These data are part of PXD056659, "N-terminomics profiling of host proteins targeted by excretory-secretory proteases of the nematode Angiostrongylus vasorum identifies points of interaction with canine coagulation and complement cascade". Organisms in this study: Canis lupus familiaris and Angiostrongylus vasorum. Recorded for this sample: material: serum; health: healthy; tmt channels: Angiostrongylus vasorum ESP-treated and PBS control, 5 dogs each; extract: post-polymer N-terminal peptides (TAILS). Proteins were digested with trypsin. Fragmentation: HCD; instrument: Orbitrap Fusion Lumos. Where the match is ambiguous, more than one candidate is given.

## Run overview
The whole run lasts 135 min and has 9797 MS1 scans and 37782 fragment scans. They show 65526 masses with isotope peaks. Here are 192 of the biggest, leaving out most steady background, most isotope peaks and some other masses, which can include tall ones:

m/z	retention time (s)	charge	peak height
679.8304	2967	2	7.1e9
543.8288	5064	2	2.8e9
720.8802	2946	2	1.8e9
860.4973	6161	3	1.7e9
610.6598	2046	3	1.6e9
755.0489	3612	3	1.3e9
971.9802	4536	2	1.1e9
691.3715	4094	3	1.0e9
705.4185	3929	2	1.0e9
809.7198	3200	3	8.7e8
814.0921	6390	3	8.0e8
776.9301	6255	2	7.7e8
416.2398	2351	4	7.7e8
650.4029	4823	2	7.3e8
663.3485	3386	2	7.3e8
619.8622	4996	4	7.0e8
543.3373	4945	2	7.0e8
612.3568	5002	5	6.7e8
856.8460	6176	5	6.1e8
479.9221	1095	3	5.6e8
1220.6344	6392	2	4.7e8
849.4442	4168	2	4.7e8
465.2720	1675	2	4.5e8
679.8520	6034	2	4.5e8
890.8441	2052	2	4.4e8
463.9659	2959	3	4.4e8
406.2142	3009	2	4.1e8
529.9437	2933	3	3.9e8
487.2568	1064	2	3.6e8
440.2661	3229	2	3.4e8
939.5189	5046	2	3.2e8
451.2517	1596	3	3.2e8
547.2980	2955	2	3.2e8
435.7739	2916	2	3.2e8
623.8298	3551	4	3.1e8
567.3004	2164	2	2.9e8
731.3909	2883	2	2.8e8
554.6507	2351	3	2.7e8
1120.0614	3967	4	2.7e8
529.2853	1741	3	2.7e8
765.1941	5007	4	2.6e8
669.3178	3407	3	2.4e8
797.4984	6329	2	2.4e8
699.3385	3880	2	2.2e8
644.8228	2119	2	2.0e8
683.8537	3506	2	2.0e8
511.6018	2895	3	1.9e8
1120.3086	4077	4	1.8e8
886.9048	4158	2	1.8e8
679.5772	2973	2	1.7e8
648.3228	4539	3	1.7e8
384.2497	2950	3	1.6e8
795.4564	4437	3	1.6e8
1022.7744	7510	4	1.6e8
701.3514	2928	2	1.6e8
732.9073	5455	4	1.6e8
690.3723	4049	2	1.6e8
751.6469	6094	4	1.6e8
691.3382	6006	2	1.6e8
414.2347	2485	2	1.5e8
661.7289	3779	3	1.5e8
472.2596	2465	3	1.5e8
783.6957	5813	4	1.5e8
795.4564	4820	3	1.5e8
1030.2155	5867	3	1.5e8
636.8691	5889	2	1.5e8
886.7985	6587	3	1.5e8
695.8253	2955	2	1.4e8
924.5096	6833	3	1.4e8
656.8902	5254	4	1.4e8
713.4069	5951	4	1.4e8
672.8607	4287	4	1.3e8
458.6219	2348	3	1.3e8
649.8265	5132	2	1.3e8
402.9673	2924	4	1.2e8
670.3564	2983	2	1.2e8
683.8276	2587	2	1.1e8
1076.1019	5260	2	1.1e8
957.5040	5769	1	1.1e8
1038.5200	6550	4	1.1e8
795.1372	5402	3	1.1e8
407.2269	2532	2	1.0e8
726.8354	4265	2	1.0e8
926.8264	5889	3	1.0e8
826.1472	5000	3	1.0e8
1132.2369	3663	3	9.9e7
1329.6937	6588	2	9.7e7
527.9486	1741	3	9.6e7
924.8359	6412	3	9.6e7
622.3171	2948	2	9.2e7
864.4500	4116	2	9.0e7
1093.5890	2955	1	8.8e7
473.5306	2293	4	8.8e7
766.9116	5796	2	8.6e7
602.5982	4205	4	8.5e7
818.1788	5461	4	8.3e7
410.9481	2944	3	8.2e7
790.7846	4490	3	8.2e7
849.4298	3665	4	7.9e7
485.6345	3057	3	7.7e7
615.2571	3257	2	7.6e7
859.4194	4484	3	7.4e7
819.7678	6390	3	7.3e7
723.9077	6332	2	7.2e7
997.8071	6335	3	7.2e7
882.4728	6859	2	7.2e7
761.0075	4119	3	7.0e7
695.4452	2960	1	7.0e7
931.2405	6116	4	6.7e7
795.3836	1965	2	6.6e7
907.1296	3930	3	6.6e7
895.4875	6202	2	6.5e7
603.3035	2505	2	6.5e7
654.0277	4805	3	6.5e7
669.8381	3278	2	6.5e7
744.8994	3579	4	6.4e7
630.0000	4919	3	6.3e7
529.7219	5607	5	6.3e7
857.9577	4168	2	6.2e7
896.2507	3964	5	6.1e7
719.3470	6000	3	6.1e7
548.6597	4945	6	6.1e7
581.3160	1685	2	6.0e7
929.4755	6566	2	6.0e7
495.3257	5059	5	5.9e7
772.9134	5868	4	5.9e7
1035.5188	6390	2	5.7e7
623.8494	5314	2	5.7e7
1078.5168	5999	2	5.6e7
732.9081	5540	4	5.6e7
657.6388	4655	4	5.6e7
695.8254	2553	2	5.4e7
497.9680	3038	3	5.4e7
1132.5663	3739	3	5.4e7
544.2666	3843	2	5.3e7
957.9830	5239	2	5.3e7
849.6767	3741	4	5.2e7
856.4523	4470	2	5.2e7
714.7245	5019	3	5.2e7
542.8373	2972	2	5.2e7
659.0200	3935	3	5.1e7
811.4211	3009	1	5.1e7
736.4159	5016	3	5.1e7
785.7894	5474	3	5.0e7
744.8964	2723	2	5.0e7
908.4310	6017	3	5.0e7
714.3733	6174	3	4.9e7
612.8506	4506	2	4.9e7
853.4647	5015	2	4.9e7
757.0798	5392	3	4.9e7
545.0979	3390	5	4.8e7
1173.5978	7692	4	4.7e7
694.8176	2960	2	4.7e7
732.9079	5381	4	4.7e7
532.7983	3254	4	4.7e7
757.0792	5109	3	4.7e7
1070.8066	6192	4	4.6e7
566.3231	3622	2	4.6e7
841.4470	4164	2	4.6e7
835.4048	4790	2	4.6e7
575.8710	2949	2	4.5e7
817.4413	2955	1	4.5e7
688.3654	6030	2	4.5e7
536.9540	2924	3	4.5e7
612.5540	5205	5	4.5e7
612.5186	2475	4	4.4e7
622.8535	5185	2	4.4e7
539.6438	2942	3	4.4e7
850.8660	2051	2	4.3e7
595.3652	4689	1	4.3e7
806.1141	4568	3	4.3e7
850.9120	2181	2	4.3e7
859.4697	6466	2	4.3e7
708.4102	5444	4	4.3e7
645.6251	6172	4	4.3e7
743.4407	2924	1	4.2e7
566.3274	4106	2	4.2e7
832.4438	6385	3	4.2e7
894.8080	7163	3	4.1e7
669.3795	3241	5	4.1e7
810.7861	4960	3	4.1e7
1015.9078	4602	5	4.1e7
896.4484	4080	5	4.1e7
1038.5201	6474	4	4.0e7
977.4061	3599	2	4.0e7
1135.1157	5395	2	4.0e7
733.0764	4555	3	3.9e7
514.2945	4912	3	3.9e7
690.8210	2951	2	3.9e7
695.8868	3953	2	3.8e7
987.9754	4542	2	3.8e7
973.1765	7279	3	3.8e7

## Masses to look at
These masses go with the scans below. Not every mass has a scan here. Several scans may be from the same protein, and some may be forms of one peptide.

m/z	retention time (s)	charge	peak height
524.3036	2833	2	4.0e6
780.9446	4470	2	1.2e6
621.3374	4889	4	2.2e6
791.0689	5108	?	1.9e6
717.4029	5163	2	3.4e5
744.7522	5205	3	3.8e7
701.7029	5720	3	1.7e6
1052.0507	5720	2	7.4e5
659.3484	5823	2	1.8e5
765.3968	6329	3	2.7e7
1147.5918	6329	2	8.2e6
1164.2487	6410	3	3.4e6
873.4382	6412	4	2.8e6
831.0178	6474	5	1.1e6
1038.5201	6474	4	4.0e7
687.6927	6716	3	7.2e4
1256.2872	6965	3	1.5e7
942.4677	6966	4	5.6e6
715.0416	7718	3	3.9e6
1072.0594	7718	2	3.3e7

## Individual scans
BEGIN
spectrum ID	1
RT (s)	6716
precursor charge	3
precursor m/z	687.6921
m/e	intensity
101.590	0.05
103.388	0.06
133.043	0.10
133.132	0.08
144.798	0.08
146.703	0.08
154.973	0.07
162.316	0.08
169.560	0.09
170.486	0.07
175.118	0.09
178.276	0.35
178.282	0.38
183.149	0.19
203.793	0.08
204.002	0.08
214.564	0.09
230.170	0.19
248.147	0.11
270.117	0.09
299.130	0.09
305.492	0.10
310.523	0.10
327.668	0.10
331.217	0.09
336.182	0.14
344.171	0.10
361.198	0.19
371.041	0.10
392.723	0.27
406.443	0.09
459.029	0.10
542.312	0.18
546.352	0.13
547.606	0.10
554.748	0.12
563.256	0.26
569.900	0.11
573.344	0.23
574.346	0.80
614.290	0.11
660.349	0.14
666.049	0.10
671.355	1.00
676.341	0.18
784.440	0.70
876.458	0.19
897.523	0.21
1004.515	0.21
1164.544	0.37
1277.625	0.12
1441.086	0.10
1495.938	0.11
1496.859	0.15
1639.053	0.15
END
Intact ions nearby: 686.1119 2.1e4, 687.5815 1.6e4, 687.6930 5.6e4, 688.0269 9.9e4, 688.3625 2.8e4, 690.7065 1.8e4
Labelled peaks: 671.36 = b4+, 784.44 = b5+, 1164.54 = y10+, 563.26 = y4+, 897.52 = b6+, 1004.52 = y9+, 230.17 = tag ion, 876.46 = y7+, 361.20 = y2+, 542.31 = b3+, 676.34 = y5+, 1277.63 = y11+, 133.04 = Imm-C(cam), 344.17 = y2-NH3+
Proposed peptide: [TMT6plex]-SPQELLC[Carbamidomethyl]GASLISDRW [99%]
Source protein: Prothrombin (F2, A0A8C0PX10, Canis lupus)

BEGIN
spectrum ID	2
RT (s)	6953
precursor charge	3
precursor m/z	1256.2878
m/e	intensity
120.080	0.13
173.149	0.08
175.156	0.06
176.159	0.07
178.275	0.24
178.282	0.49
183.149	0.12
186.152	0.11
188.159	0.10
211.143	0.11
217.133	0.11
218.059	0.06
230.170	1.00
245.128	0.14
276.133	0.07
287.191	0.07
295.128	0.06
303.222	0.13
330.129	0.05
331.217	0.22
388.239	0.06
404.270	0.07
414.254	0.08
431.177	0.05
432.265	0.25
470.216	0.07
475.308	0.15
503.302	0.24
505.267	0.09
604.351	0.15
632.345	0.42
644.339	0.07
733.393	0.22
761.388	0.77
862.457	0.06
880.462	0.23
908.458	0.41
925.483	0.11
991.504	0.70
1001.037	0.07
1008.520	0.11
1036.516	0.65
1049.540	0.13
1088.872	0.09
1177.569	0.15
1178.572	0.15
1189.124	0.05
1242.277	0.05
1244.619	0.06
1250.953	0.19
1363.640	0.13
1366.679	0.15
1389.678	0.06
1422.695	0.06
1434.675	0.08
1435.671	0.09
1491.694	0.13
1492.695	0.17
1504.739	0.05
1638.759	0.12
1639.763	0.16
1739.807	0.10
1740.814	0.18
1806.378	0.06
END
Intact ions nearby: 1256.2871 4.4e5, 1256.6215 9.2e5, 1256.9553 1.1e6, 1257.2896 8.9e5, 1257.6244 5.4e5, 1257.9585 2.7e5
Labelled peaks: 230.17 = tag ion, 761.39 = b5+, 991.50 = y8+, 1036.52 = b7+, 632.35 = b4+, 908.46 = b6+, 432.27 = b2+, 503.30 = b3+, 880.46 = a6+, 733.39 = a5+, 331.22 = b1+, 1740.81 = y16+ isotope, 1492.70 = y14+ isotope, 1639.76 = y15+ isotope, 1178.57 = y10+ isotope, 475.31 = a3+, 1177.57 = y10+, 604.35 = a4+, 245.13 = int. PF, 1363.64 = y12+, 303.22 = a1+, 1491.69 = y14+, 120.08 = Imm-F, 1638.76 = y15+, 183.15 = int. PL-CO, 1008.52 = a7+, 211.14 = int. PL, 217.13 = int. PF-CO, 1739.81 = y16+, 1435.67 = y13+ isotope, 505.27 = y4+, 1434.68 = y13+, 414.25 = b2-H2O+, 644.34 = y5-NH3+, 404.27 = a2+, 276.13 = int. FQ, 295.13 = y2+, 218.06 = int. C[Carbamidomethyl]G, 431.18 = int. TAEE, 330.13 = int. AEE
Proposed peptide: [TMT6plex]-TTAEEFQPFFNEK[TMT6plex]TFGAGEADC[Carbamidomethyl]GLRPLFE [99%]
Source protein: Prothrombin (F2, A0A8C0PX10, Canis lupus)

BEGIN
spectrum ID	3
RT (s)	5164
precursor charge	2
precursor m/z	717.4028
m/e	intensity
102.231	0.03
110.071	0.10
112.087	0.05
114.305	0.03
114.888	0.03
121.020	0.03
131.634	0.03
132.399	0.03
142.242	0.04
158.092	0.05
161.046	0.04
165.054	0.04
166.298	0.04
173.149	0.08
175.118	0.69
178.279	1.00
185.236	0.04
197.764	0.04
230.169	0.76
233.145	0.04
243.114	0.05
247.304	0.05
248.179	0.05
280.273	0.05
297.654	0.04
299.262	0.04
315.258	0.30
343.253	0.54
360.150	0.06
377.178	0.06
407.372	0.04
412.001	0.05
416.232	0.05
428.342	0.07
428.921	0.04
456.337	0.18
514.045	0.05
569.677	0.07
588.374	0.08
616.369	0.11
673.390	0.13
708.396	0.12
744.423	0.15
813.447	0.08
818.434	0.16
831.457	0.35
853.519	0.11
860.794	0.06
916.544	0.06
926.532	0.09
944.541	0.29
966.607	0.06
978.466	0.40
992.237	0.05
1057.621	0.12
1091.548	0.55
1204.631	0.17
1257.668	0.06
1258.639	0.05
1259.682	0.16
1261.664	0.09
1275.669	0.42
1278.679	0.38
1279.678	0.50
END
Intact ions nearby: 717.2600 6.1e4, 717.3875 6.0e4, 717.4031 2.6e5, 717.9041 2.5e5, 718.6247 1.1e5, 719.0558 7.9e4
Labelled peaks: 230.17 = tag ion, 175.12 = y1+, 1091.55 = y10+, 343.25 = b1+, 978.47 = y9+, 831.46 = b6+, 315.26 = a1+, 944.54 = b7+, 456.34 = b2+, 818.43 = y8+, 1259.68 = b10+, 744.42 = b5+, 673.39 = b4+, 708.40 = precursor-H2O++, 1057.62 = b8+, 616.37 = b3+, 926.53 = b7-H2O+, 813.45 = b6-H2O+, 588.37 = a3+, 428.34 = a2+, 377.18 = y3+, 916.54 = a7+, 360.15 = y3-NH3+, 112.09 = Imm-R-NH3, 158.09 = y1-NH3+
Proposed peptide: [TMT6plex]-LLC[Carbamidomethyl]GASLISDR [99%]
Source protein: Prothrombin (F2, A0A8C0PX10, Canis lupus)

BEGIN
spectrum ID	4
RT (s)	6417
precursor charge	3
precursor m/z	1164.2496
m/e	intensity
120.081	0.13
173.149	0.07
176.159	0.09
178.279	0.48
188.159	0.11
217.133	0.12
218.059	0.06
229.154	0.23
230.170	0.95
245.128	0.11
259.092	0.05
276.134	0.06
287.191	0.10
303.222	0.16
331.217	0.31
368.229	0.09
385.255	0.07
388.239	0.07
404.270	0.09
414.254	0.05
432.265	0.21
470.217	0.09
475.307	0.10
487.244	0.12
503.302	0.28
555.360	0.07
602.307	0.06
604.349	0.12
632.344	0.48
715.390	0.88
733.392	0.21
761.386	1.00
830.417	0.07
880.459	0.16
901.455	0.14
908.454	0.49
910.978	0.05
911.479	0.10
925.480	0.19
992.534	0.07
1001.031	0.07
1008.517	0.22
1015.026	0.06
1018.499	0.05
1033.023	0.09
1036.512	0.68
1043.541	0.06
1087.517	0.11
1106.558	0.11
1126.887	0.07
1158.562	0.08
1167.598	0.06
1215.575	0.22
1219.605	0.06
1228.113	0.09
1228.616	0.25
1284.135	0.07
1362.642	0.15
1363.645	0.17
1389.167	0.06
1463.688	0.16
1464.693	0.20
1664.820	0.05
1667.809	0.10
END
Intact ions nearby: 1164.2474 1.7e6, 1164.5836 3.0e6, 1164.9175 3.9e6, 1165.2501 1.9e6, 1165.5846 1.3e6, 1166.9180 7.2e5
Against scan 2, the neutral mass is about 276.11 Da lighter. Recurring here: that scan's b1+, b2+, b3+, b4+, b5+, b6+ and b7+. Shifted by that mass: scan 2's y4+ to 229.15 (y2+ here), y8+ to 715.39 (y6+ here), y10+ to 901.46 (y8+ here), y12+ to 1087.52 (y10+ here), y13+ to 1158.56 (y11+ here).
Labelled peaks: 761.39 = b5+, 230.17 = tag ion, 715.39 = y6+, 1036.51 = b7+, 908.45 = b6+, 632.34 = b4+, 331.22 = b1+, 503.30 = b3+, 229.15 = y2+, 1008.52 = a7+, 1215.58 = y12+, 733.39 = a5+, 432.27 = b2+, 1464.69 = y14+ isotope, 1363.65 = y13+ isotope, 1463.69 = y14+, 303.22 = a1+, 880.46 = a6+, 1362.64 = y13+, 901.46 = y8+, 120.08 = Imm-F, 604.35 = a4+, 217.13 = int. PF-CO, 487.24 = int. C[Carbamidomethyl]GLR, 245.13 = int. PF, 1087.52 = y10+, 911.48 = y15++ isotope, 475.31 = a3+, 368.23 = y3-NH3+, 404.27 = a2+, 1228.11 = y20++, 1158.56 = y11+, 992.53 = int. PFFNEK[TMT6plex], 385.26 = y3+, 555.36 = y5+, 830.42 = y7+, 276.13 = int. FQ, 1219.61 = y20-NH3++, 218.06 = int. C[Carbamidomethyl]G, 1018.50 = b7-H2O+, 414.25 = b2-H2O+, 910.98 = y15++, 259.09 = int. EE
Proposed peptide: [TMT6plex]-TTAEEFQPFFNEK[TMT6plex]TFGAGEADC[Carbamidomethyl]GLRPL [99%]
Source protein: Prothrombin (F2, A0A8C0PX10, Canis lupus)

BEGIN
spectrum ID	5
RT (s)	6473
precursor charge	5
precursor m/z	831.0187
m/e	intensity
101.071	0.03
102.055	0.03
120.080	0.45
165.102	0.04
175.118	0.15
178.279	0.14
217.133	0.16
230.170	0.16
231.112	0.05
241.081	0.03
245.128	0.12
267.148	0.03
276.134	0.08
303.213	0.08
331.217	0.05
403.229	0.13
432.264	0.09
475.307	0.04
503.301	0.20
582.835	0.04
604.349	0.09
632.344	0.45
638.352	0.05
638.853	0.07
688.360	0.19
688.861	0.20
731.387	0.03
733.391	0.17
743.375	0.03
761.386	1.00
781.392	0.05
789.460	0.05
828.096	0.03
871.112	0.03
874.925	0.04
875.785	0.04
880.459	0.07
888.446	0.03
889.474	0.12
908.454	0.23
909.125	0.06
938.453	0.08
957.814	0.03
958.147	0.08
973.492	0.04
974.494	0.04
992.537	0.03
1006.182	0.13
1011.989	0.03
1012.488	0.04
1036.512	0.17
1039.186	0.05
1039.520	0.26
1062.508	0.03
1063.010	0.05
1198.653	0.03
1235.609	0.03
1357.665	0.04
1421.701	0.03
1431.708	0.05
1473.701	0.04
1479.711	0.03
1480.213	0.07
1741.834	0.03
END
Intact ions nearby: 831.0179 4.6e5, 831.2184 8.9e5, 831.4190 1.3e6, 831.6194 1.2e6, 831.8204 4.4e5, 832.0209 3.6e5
Against scan 2, the neutral mass is about 384.22 Da heavier. Shared peaks include that scan's b1+, b2+, b3+, b4+, b5+, b6+ and b7+. Shifted by that mass: that scan's y4+ to 889.47 (y6+ here).
Labelled peaks: 761.39 = b5+, 632.34 = b4+, 120.08 = Imm-F, 908.45 = b6+, 688.86 = y10++ isotope, 503.30 = b3+, 688.36 = y10++, 1036.51 = b7+, 733.39 = a5+, 217.13 = int. PF-CO, 230.17 = tag ion, 175.12 = y1+, 403.23 = y2+, 889.47 = y6+, 245.13 = int. PF, 432.26 = b2+, 604.35 = a4+, 938.45 = y16++, 958.15 = y22+++ isotope, 276.13 = int. FQ, 880.46 = a6+, 1063.01 = y18++ isotope, 331.22 = b1+, 781.39 = y12++, 1039.19 = y24+++, 475.31 = a3+, 1012.49 = y17++ isotope, 1473.70 = y11-NH3+, 957.81 = y22+++, 992.54 = int. PFFNEK[TMT6plex], 102.06 = Imm-E, 1198.65 = y9-NH3+, 101.07 = Imm-Q, 743.38 = b5-H2O+, 1062.51 = y18++, 1011.99 = y17++
Proposed peptide: [TMT6plex]-TTAEEFQPFFNEK[TMT6plex]TFGAGEADC[Carbamidomethyl]GLRPLFEK[Succinyl]R [85%]
Source protein: Prothrombin (F2, A0A8C0PX10, Canis lupus)

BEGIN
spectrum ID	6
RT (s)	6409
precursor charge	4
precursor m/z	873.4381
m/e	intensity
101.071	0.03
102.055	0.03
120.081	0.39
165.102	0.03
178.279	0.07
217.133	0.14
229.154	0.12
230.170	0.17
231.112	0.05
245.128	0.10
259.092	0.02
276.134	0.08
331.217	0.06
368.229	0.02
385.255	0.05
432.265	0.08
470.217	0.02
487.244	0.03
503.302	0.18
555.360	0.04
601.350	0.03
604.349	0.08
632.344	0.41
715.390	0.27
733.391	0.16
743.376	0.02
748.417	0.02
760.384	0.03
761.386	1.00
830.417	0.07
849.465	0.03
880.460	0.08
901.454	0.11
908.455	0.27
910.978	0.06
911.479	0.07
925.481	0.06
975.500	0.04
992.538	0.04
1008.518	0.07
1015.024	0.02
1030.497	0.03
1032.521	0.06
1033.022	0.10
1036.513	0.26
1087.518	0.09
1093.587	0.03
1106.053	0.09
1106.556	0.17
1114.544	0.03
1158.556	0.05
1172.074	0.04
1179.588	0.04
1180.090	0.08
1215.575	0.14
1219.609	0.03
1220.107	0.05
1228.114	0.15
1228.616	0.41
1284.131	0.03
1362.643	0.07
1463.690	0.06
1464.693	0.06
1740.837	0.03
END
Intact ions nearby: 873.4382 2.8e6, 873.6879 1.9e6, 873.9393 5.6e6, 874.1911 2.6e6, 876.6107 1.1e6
The same neutral mass as scan 4, at another charge and at about the same time. Shared peaks include that scan's y8+, y10+, y11+, y12+, y13+, y14+, y15++ and y20++.
Labelled peaks: 761.39 = b5+, 1228.62 = y20++ isotope, 632.34 = b4+, 120.08 = Imm-F, 908.46 = b6+, 715.39 = y6+, 1036.51 = b7+, 503.30 = b3+, 230.17 = tag ion, 1106.56 = y18++ isotope, 733.39 = a5+, 1228.11 = y20++, 217.13 = int. PF-CO, 1215.58 = y12+, 229.15 = y2+, 901.45 = y8+, 245.13 = int. PF, 1033.02 = y17++ isotope, 1106.05 = y18++, 1087.52 = y10+, 432.27 = b2+, 880.46 = a6+, 604.35 = a4+, 276.13 = int. FQ, 1180.09 = y19++ isotope, 911.48 = y15++ isotope, 1008.52 = a7+, 1362.64 = y13+, 830.42 = y7+, 1032.52 = y17++, 1464.69 = y14+ isotope, 1463.69 = y14+, 910.98 = y15++, 331.22 = b1+, 1220.11 = y20-NH3++ isotope, 385.26 = y3+, 1158.56 = y11+, 555.36 = y5+, 992.54 = int. PFFNEK[TMT6plex], 975.50 = y16++, 1179.59 = y19++, 102.06 = Imm-E, 101.07 = Imm-Q, 1030.50 = y9+, 601.35 = int. NEK[TMT6plex], 1219.61 = y20-NH3++, 487.24 = int. C[Carbamidomethyl]GLR, 259.09 = int. EE, 743.38 = b5-H2O+, 748.42 = int. FNEK[TMT6plex], 368.23 = y3-NH3+
Proposed peptide: [TMT6plex]-TTAEEFQPFFNEK[TMT6plex]TFGAGEADC[Carbamidomethyl]GLRPL [99%]
Source protein: Prothrombin (F2, A0A8C0PX10, Canis lupus)

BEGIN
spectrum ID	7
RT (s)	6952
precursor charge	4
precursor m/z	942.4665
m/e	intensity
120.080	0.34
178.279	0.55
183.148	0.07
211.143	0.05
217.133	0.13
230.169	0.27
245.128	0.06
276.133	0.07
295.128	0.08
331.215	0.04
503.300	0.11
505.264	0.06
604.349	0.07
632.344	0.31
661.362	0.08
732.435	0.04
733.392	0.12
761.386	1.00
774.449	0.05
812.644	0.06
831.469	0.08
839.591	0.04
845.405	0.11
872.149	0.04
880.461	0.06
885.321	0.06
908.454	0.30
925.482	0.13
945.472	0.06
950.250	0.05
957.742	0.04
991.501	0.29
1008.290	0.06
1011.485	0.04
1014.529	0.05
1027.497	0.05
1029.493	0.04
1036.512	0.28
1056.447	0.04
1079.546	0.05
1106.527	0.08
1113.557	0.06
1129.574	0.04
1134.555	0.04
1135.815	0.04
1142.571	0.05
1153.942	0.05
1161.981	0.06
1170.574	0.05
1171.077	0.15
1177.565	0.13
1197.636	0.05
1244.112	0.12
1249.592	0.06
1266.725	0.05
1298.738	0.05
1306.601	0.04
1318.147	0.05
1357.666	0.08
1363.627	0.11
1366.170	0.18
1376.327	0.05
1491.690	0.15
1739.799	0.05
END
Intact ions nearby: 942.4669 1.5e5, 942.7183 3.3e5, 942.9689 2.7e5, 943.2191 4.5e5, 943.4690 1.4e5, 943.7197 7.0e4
The same neutral mass as scan 2, at another charge and at about the same time. Recurring here: scan 2's b7+, y2+, y4+, y8+, y10+, y12+, y14+ and y16+.
Labelled peaks: 761.39 = b5+, 120.08 = Imm-F, 632.34 = b4+, 908.45 = b6+, 991.50 = y8+, 1036.51 = b7+, 230.17 = tag ion, 1366.17 = y22++, 1491.69 = y14+, 1177.57 = y10+, 217.13 = int. PF-CO, 733.39 = a5+, 1244.11 = y20++, 503.30 = b3+, 1363.63 = y12+, 1106.53 = y9+, 661.36 = y5+, 831.47 = y7+, 1357.67 = y22-NH3++, 295.13 = y2+, 276.13 = int. FQ, 183.15 = int. PL-CO, 604.35 = a4+, 245.13 = int. PF, 1113.56 = y18++, 505.26 = y4+, 880.46 = a6+, 211.14 = int. PL, 1739.80 = y16+, 1170.57 = y19++, 774.45 = y6+, 1014.53 = b13++, 1306.60 = y11+, 1129.57 = b15-H2O++, 331.22 = b1+
Proposed peptide: [TMT6plex]-TTAEEFQPFFNEK[TMT6plex]TFGAGEADC[Carbamidomethyl]GLRPLFE [99%]
Source protein: Prothrombin (F2, A0A8C0PX10, Canis lupus)

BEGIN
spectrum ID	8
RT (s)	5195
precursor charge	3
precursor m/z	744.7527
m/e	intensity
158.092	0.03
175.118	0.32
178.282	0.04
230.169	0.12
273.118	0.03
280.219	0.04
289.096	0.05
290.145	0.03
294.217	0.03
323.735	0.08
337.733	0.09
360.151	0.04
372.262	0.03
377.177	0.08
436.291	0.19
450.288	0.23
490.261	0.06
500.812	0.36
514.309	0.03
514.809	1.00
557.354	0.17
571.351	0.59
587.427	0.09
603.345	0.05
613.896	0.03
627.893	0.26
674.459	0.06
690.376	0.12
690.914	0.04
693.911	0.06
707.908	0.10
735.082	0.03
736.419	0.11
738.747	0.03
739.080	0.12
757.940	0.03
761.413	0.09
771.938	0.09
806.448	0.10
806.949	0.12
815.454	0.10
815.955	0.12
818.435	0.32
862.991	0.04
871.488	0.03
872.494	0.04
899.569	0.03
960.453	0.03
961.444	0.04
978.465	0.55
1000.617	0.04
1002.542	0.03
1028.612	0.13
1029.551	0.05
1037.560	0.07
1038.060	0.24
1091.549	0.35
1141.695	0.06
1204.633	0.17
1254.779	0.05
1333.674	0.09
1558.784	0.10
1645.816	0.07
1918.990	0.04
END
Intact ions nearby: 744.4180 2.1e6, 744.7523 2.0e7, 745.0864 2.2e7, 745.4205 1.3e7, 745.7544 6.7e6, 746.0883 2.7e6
Relative to scan 3, the neutral mass is about 798.45 Da heavier. Shared peaks include that scan's y1+, y3+, y8+, y9+ and y10+. Shifted by that mass: scan 3's b1+ to 1141.70 (b6+ here), b2+ to 1254.78 (b7+ here).
Labelled peaks: 514.81 = b5++, 571.35 = b6++, 978.47 = y9+, 1091.55 = y10+, 175.12 = y1+, 818.44 = y8+, 627.89 = b7++, 450.29 = b4++, 1204.63 = y11+, 1028.61 = b5+, 739.08 = precursor-NH3+++, 815.96 = b11++ isotope, 690.38 = y6+, 230.17 = tag ion, 806.95 = b11-H2O++ isotope, 736.42 = b9++, 1558.78 = y14+, 806.45 = b11-H2O++, 815.45 = b11++, 707.91 = b8++, 771.94 = b10++, 1333.67 = y12+, 761.41 = y7+, 337.73 = b2++, 587.43 = b1+, 377.18 = y3+, 1645.82 = y15+, 490.26 = y4+, 674.46 = b2+, 1141.70 = b6+, 1254.78 = b7+, 603.35 = y5+, 289.10 = int. C[Carbamidomethyl]GA, 961.44 = y9-NH3+, 1000.62 = a5+, 360.15 = y3-NH3+, 862.99 = b12-H2O++, 899.57 = b4+, 294.22 = b1++, 273.12 = y2-NH3+, 158.09 = y1-NH3+, 290.15 = y2+, 738.75 = precursor-H2O+++, 960.45 = y9-H2O+
Proposed peptide: [TMT6plex]-K[TMT6plex]SPQELLC[Carbamidomethyl]GASLISDR [99%]
Source protein: Prothrombin (F2, A0A8C0PX10, Canis lupus)

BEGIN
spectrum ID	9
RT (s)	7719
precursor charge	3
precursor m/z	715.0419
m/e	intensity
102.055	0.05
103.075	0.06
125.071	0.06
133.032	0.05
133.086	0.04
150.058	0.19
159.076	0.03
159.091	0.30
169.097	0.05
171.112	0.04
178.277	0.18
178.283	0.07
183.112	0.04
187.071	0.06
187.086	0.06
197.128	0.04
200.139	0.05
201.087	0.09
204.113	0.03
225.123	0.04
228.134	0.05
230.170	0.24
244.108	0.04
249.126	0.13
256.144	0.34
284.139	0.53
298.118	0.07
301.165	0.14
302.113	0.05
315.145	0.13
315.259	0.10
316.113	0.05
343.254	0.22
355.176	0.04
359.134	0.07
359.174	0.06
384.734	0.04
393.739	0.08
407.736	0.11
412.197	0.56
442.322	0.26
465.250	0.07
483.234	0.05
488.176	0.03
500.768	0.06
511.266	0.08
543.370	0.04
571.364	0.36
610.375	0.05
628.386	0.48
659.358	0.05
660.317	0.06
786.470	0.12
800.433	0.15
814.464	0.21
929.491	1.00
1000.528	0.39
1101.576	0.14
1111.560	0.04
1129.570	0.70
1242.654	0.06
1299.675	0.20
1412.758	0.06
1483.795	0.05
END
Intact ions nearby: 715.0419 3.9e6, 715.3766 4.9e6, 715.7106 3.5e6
Labelled peaks: 929.49 = b6+, 1129.57 = b8+, 412.20 = int. PWQ, 284.14 = int. PW, 628.39 = b4+, 1000.53 = b7+, 571.36 = b3+, 256.14 = int. PW-CO, 159.09 = Imm-W, 442.32 = b2+, 230.17 = tag ion, 343.25 = b1+, 814.46 = b5+, 1299.68 = b10+, 150.06 = y1+, 1101.58 = a8+, 315.15 = int. WQ, 249.13 = y2+, 786.47 = a5+, 315.26 = a1+, 201.09 = int. AE, 511.27 = int. PWQV, 359.13 = int. GWD, 1242.65 = b9+, 359.17 = y3-H2O+, 1412.76 = b11+, 187.07 = int. EG, 660.32 = y5+, 228.13 = int. QV, 102.06 = Imm-E, 610.38 = b4-H2O+, 1483.80 = b12+, 169.10 = int. AP, 302.11 = int. WD, 200.14 = int. QV-CO, 316.11 = int. DAE, 483.23 = int. APWQ, 355.18 = int. APW, 244.11 = int. GW, 171.11 = int. IG, 1111.56 = b8-H2O+, 543.37 = a3+, 159.08 = int. EG-CO, 488.18 = int. EGWD
Proposed peptide: [TMT6plex]-IVEGWDAEIGLAPWQVM [99%]
Source protein: Prothrombin (F2, A0A8C0PX10, Canis lupus)

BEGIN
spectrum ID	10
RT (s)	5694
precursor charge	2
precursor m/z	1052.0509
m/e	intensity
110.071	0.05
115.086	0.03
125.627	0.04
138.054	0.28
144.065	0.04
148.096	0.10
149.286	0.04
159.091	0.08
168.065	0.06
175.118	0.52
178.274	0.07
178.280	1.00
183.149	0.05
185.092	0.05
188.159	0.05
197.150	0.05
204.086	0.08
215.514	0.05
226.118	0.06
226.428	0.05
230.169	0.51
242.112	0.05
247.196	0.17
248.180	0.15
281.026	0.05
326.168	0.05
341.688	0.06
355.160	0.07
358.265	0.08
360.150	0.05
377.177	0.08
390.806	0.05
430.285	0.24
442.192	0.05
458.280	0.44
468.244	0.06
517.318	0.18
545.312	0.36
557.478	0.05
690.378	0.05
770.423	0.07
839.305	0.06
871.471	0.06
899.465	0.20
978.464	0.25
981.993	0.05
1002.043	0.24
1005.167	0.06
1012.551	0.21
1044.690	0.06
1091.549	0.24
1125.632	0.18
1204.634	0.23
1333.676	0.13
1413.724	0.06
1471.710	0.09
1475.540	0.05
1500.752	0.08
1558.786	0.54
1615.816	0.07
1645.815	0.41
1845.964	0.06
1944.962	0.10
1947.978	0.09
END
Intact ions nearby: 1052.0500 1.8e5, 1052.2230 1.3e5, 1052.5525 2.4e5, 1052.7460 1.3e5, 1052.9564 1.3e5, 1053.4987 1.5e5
Relative to scan 8, the neutral mass is about 129.15 Da lighter. The peaks in common include scan 8's y3+, y6+, y9+, y10+, y11+, y12+, y14+ and y15+. Moved by the same mass: that scan's b1+ to 458.28, b2+ to 545.31, b4+ to 770.42, b5+ to 899.47, b6+ to 1012.55.
Labelled peaks: 1558.79 = y14+, 175.12 = y1+, 230.17 = tag ion, 458.28 = b1+, 1645.82 = y15+, 545.31 = b2+, 978.46 = y9+, 430.29 = a1+, 1091.55 = y10+, 1204.63 = y11+, 1012.55 = b6+, 899.47 = b5+, 1125.63 = b7+, 517.32 = a2+, 1333.68 = y12+, 377.18 = y3+, 1500.75 = b11+, 355.16 = int. PQE, 770.42 = b4+, 468.24 = int. PQEL, 226.12 = int. PQ, 1413.72 = b10+, 871.47 = a5+, 360.15 = y3-NH3+, 442.19 = int. SPQE, 690.38 = y6+, 185.09 = int. SP
Proposed peptide: [TMT6plex]-K[Succinyl]SPQELLC[Carbamidomethyl]GASLISDR [90%]
Source protein: Prothrombin (F2, A0A8C0PX10, Canis lupus)

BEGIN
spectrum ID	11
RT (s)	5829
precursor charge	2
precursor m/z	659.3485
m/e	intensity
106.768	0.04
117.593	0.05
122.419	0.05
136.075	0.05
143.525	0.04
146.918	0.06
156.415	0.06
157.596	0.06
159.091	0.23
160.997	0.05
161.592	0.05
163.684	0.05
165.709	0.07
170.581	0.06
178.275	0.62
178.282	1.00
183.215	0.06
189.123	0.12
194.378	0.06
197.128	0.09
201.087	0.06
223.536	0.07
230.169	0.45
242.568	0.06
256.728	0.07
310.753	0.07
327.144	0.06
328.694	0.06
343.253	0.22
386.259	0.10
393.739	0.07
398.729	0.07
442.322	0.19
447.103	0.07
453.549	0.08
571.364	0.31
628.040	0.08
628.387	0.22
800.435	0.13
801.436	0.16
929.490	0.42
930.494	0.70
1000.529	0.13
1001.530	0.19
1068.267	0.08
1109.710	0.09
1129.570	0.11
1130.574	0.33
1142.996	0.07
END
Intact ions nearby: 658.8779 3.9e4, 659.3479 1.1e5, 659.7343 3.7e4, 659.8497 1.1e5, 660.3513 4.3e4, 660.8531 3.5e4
Against scan 9, the neutral mass is about 825.42 Da lighter. Shared peaks include scan 9's b1+, b2+, b3+, b4+, b6+, b7+ and b8+.
Labelled peaks: 230.17 = tag ion, 929.49 = b6+, 571.36 = b3+, 159.09 = Imm-W, 343.25 = b1+, 628.39 = b4+, 442.32 = b2+, 1000.53 = b7+, 189.12 = y2+, 1129.57 = b8+
Proposed peptide: [TMT6plex]-IVEGWDAEIG [99%]
Source protein: Prothrombin (F2, A0A8C0PX10, Canis lupus)

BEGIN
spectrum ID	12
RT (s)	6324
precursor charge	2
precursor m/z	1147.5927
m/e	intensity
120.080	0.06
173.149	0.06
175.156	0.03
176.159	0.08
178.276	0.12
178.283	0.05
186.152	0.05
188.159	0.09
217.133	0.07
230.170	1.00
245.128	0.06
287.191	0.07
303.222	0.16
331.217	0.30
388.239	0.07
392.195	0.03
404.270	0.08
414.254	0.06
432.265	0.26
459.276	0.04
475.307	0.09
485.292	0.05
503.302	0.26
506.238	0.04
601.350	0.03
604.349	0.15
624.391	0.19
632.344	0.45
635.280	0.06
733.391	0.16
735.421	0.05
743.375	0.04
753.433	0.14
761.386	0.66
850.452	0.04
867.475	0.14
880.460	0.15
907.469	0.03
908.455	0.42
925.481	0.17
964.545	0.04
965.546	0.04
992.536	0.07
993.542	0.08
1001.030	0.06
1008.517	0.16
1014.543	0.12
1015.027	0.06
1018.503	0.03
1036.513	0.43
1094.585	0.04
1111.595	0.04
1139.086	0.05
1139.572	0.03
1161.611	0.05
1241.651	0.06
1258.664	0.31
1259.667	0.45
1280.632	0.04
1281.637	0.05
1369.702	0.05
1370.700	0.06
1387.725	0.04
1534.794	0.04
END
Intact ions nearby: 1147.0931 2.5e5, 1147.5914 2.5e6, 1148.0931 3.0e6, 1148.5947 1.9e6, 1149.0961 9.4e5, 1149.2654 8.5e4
Relative to scan 6, the neutral mass is about 1196.55 Da lighter. The peaks in common include that scan's b1+, b2+, b3+, b4+, b5+, b6+ and b7+.
Labelled peaks: 230.17 = tag ion, 761.39 = b5+, 1259.67 = y8+ isotope, 632.34 = b4+, 1036.51 = b7+, 908.46 = b6+, 1258.66 = y8+, 331.22 = b1+, 432.27 = b2+, 503.30 = b3+, 624.39 = y3+, 1008.52 = a7+, 733.39 = a5+, 303.22 = a1+, 880.46 = a6+, 604.35 = a4+, 753.43 = y4+, 867.48 = y5+, 1014.54 = y6+, 475.31 = a3+, 404.27 = a2+, 993.54 = int. PFFNEK[TMT6plex] isotope, 992.54 = int. PFFNEK[TMT6plex], 217.13 = int. PF-CO, 245.13 = int. PF, 635.28 = int. PFFNE, 120.08 = Imm-F, 414.25 = b2-H2O+, 1370.70 = y9-NH3+ isotope, 1369.70 = y9-NH3+, 485.29 = b3-H2O+, 1281.64 = b9+ isotope, 1161.61 = y7+, 735.42 = y4-H2O+, 506.24 = int. PFFN, 1280.63 = b9+, 850.45 = y5-NH3+, 743.38 = b5-H2O+, 601.35 = int. NEK[TMT6plex], 1018.50 = b7-H2O+, 392.20 = int. PFF
Proposed peptide: [TMT6plex]-TTAEEFQPFFNEK[TMT6plex]TF [99%]
Source protein: Prothrombin (F2, A0A8C0PX10, Canis lupus)

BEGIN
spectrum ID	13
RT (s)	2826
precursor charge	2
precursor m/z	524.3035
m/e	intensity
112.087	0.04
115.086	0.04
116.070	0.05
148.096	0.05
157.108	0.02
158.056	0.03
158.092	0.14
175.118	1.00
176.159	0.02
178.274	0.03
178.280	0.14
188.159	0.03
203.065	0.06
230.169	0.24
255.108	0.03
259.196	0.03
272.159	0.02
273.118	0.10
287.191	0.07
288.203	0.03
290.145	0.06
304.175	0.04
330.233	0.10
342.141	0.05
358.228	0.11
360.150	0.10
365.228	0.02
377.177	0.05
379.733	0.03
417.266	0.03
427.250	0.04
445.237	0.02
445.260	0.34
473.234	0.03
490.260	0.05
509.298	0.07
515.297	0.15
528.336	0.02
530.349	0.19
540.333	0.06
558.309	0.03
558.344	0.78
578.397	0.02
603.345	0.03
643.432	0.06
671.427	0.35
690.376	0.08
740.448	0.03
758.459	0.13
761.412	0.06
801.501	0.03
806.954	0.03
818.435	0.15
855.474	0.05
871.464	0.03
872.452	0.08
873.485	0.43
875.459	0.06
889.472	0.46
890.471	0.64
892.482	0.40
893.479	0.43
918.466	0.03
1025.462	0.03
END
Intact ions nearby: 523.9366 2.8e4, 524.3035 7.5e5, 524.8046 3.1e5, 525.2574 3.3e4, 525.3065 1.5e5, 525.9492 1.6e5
Relative to scan 3, this peptide measures about 386.20 Da lighter. The peaks in common include scan 3's y1+ and y3+. Shifted by that mass: that scan's b4+ to 287.19 (b1+ here), b5+ to 358.23 (b2+ here), b6+ to 445.26 (b3+ here), b7+ to 558.34 (b4+ here), b8+ to 671.43 (b5+ here).
Labelled peaks: 175.12 = y1+, 558.34 = b4+, 873.49 = b7+, 671.43 = b5+, 445.26 = b3+, 230.17 = tag ion, 530.35 = a4+, 515.30 = precursor-H2O++, 158.09 = y1-NH3+, 758.46 = b6+, 358.23 = b2+, 360.15 = y3-NH3+, 273.12 = y2-NH3+, 330.23 = a2+, 690.38 = y6+, 287.19 = b1+, 290.15 = y2+, 643.43 = a5+, 761.41 = y7+, 540.33 = b4-H2O+, 203.07 = int. SD, 377.18 = y3+, 855.47 = b7-H2O+, 490.26 = y4+, 112.09 = Imm-R-NH3, 427.25 = b3-H2O+, 603.35 = y5+, 417.27 = a3+, 473.23 = y4-NH3+, 740.45 = b6-H2O+, 259.20 = a1+, 157.11 = y1-H2O+, 272.16 = int. ASL
Proposed peptide: [TMT6plex]-GASLISDR [99%]
Source protein: Prothrombin (F2, A0A8C0PX10, Canis lupus)

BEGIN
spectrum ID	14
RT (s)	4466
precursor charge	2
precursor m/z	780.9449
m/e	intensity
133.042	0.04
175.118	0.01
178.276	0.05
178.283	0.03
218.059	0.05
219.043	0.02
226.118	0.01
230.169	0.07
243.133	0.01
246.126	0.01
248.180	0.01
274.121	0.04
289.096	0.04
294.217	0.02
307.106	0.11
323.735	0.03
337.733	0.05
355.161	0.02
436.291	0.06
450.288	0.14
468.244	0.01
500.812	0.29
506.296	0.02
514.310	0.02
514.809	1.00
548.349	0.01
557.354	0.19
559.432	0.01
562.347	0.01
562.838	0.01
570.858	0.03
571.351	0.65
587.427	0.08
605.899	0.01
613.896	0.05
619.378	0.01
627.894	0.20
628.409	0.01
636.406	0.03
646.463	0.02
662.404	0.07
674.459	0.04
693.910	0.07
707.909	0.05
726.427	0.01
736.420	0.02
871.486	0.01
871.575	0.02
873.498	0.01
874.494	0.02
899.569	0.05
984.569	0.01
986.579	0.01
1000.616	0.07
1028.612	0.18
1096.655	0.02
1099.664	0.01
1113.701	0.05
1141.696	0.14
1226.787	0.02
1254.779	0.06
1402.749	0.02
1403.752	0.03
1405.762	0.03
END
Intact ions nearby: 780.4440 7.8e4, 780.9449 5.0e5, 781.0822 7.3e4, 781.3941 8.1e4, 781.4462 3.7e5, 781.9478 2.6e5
Compared with scan 8, this peptide measures about 671.36 Da lighter. Shared peaks include scan 8's b5+, b5++, b6+, b6++, b7+, b7++, b8++ and b9++. Moved by the same mass: scan 8's y9+ to 307.11 (y3+ here).
Labelled peaks: 514.81 = b5++, 571.35 = b6++, 627.89 = b7++, 1028.61 = b5+, 1141.70 = b6+, 307.11 = y3+, 587.43 = b1+, 230.17 = tag ion, 1000.62 = a5+, 1254.78 = b7+, 707.91 = b8++, 218.06 = int. C[Carbamidomethyl]G, 1113.70 = a6+, 899.57 = b4+, 133.04 = Imm-C(cam), 674.46 = b2+, 289.10 = y3-H2O+, 274.12 = int. LC[Carbamidomethyl], 355.16 = int. PQE, 871.58 = a4+, 1226.79 = a7+, 506.30 = b5-NH3++, 646.46 = a2+, 736.42 = b9++, 559.43 = a1+, 619.38 = b7-NH3++, 226.12 = int. PQ, 562.35 = b6-H2O++, 243.13 = int. EL, 562.84 = b6-NH3++, 246.13 = int. LC[Carbamidomethyl]-CO, 468.24 = int. PQEL
Proposed peptide: [TMT6plex]-K[TMT6plex]SPQELLC[Carbamidomethyl]GA [99%]
Source protein: Prothrombin (F2, A0A8C0PX10, Canis lupus)

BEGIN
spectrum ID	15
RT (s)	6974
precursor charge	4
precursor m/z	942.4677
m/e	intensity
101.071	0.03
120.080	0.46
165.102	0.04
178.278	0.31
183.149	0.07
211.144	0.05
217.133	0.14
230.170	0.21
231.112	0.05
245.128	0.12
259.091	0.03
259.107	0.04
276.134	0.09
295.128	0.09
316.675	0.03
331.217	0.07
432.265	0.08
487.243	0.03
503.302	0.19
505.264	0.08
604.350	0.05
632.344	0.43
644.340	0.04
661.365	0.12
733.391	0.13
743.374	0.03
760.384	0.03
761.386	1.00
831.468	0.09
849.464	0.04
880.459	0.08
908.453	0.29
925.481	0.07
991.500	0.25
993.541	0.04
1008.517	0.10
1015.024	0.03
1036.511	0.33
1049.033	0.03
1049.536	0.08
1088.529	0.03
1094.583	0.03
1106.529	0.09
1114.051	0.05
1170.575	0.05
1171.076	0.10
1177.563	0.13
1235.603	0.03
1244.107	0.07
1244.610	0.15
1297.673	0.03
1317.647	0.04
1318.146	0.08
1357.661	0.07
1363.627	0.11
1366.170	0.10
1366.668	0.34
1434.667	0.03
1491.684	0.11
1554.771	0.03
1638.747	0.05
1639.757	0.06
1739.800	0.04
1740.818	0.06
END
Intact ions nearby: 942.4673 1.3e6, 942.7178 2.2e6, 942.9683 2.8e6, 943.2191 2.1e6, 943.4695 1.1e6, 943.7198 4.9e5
The same neutral mass as scan 2, at another charge and at about the same time. The peaks in common include that scan's y4+, y8+, y10+, y12+, y13+, y14+, y15+ and y16+.
Labelled peaks: 761.39 = b5+, 120.08 = Imm-F, 632.34 = b4+, 1036.51 = b7+, 908.45 = b6+, 991.50 = y8+, 230.17 = tag ion, 503.30 = b3+, 1244.61 = y20++ isotope, 217.13 = int. PF-CO, 1177.56 = y10+, 733.39 = a5+, 661.37 = y5+, 245.13 = int. PF, 1491.68 = y14+, 1363.63 = y12+, 1171.08 = y19++ isotope, 1366.17 = y22++, 1008.52 = a7+, 295.13 = y2+, 276.13 = int. FQ, 1106.53 = y9+, 831.47 = y7+, 505.26 = y4+, 1318.15 = y21++ isotope, 432.27 = b2+, 880.46 = a6+, 1244.11 = y20++, 183.15 = int. PL-CO, 331.22 = b1+, 1357.66 = y22-NH3++, 1740.82 = y16+ isotope, 1639.76 = y15+ isotope, 211.14 = int. PL, 1170.58 = y19++, 1638.75 = y15+, 604.35 = a4+, 1317.65 = y21++, 1739.80 = y16+, 644.34 = y5-NH3+, 1235.60 = y20-NH3++, 1434.67 = y13+, 259.09 = int. EE, 743.37 = b5-H2O+, 1049.03 = y17++, 101.07 = Imm-Q, 487.24 = int. C[Carbamidomethyl]GLR
Proposed peptide: [TMT6plex]-TTAEEFQPFFNEK[TMT6plex]TFGAGEADC[Carbamidomethyl]GLRPLFE [99%]
Source protein: Prothrombin (F2, A0A8C0PX10, Canis lupus)

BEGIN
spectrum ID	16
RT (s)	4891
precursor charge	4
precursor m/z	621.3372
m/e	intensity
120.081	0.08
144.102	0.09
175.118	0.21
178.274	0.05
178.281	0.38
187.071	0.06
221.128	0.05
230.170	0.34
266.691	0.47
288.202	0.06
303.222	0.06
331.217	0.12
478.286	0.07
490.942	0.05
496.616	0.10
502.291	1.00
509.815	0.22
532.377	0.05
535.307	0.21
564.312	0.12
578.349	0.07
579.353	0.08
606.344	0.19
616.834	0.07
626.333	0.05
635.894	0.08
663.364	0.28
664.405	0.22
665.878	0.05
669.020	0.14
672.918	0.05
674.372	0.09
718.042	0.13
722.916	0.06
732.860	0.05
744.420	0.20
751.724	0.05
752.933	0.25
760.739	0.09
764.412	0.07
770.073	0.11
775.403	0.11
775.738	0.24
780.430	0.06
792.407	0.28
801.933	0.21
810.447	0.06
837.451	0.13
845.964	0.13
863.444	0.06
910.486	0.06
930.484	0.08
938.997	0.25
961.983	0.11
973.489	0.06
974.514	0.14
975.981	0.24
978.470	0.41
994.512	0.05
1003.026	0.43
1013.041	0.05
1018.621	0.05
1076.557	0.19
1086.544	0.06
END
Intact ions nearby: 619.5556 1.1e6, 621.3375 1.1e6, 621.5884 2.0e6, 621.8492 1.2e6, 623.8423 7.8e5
Labelled peaks: 502.29 = y10+++, 266.69 = y2++, 1003.03 = y16++, 978.47 = b8+, 230.17 = tag ion, 663.36 = b5+, 792.41 = b6+, 939.00 = y14++, 752.93 = y10++, 975.98 = b16++, 664.41 = y9-NH3++, 509.82 = y6++, 175.12 = y1+, 535.31 = b3+, 801.93 = y11-NH3++, 744.42 = y10-NH3++, 606.34 = b4+, 1076.56 = y17++, 669.02 = y16+++, 974.51 = y15++, 837.45 = y12-NH3++, 845.96 = y12++, 718.04 = y17+++, 564.31 = y12+++, 331.22 = b1+, 770.07 = b17+++, 579.35 = y7-NH3++, 635.89 = y8-NH3++, 120.08 = Imm-F, 930.48 = y14-NH3++, 616.83 = precursor-H2O++++, 764.41 = a6+, 478.29 = b2+, 578.35 = a4+, 187.07 = int. GE, 910.49 = y13++, 810.45 = y11++, 863.44 = b7+, 303.22 = a1+, 732.86 = b12++, 994.51 = y16-NH3++, 532.38 = y2+, 626.33 = y14+++, 1018.62 = y6+, 672.92 = y9++
Proposed peptide: [TMT6plex]-TFGAGEADC[Carbamidomethyl]GLRPLFEK[TMT6plex]R [99%]
Source protein: Prothrombin (F2, A0A8C0PX10, Canis lupus)

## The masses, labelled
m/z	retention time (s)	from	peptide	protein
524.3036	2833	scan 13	[TMT6plex]-GASLISDR	Prothrombin (A0A8C0PX10)
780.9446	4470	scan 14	[TMT6plex]-K[TMT6plex]SPQELLC[Carbamidomethyl]GA	Prothrombin (A0A8C0PX10)
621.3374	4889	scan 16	[TMT6plex]-TFGAGEADC[Carbamidomethyl]GLRPLFEK[TMT6plex]R	Prothrombin (A0A8C0PX10)
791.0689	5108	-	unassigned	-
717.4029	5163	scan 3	[TMT6plex]-LLC[Carbamidomethyl]GASLISDR	Prothrombin (A0A8C0PX10)
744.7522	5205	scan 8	[TMT6plex]-K[TMT6plex]SPQELLC[Carbamidomethyl]GASLISDR	Prothrombin (A0A8C0PX10)
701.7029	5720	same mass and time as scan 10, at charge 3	[TMT6plex]-K[Succinyl]SPQELLC[Carbamidomethyl]GASLISDR	Prothrombin (A0A8C0PX10)
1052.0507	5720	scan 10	[TMT6plex]-K[Succinyl]SPQELLC[Carbamidomethyl]GASLISDR	Prothrombin (A0A8C0PX10)
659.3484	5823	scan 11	[TMT6plex]-IVEGWDAEIG	Prothrombin (A0A8C0PX10)
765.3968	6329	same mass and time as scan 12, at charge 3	[TMT6plex]-TTAEEFQPFFNEK[TMT6plex]TF	Prothrombin (A0A8C0PX10)
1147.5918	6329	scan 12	[TMT6plex]-TTAEEFQPFFNEK[TMT6plex]TF	Prothrombin (A0A8C0PX10)
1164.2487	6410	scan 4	[TMT6plex]-TTAEEFQPFFNEK[TMT6plex]TFGAGEADC[Carbamidomethyl]GLRPL	Prothrombin (A0A8C0PX10)
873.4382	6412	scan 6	[TMT6plex]-TTAEEFQPFFNEK[TMT6plex]TFGAGEADC[Carbamidomethyl]GLRPL	Prothrombin (A0A8C0PX10)
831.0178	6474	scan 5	[TMT6plex]-TTAEEFQPFFNEK[TMT6plex]TFGAGEADC[Carbamidomethyl]GLRPLFEK[Succinyl]R	Prothrombin (A0A8C0PX10)
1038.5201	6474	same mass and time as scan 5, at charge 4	[TMT6plex]-TTAEEFQPFFNEK[TMT6plex]TFGAGEADC[Carbamidomethyl]GLRPLFEK[Succinyl]R	Prothrombin (A0A8C0PX10)
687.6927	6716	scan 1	[TMT6plex]-SPQELLC[Carbamidomethyl]GASLISDRW	Prothrombin (A0A8C0PX10)
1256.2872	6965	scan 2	[TMT6plex]-TTAEEFQPFFNEK[TMT6plex]TFGAGEADC[Carbamidomethyl]GLRPLFE	Prothrombin (A0A8C0PX10)
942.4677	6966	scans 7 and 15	[TMT6plex]-TTAEEFQPFFNEK[TMT6plex]TFGAGEADC[Carbamidomethyl]GLRPLFE	Prothrombin (A0A8C0PX10)
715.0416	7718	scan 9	[TMT6plex]-IVEGWDAEIGLAPWQVM	Prothrombin (A0A8C0PX10)
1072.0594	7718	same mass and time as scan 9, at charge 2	[TMT6plex]-IVEGWDAEIGLAPWQVM	Prothrombin (A0A8C0PX10)

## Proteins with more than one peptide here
- Scans 1, 2, 3, 4, 5, 6, 7, 8, 9, 10, 11, 12, 13, 14, 15 and 16: 12 peptides of Prothrombin (F2, A0A8C0PX10, Canis lupus). These scans cover residues 314-344, 363-379 and 383-399 of its 621 residues.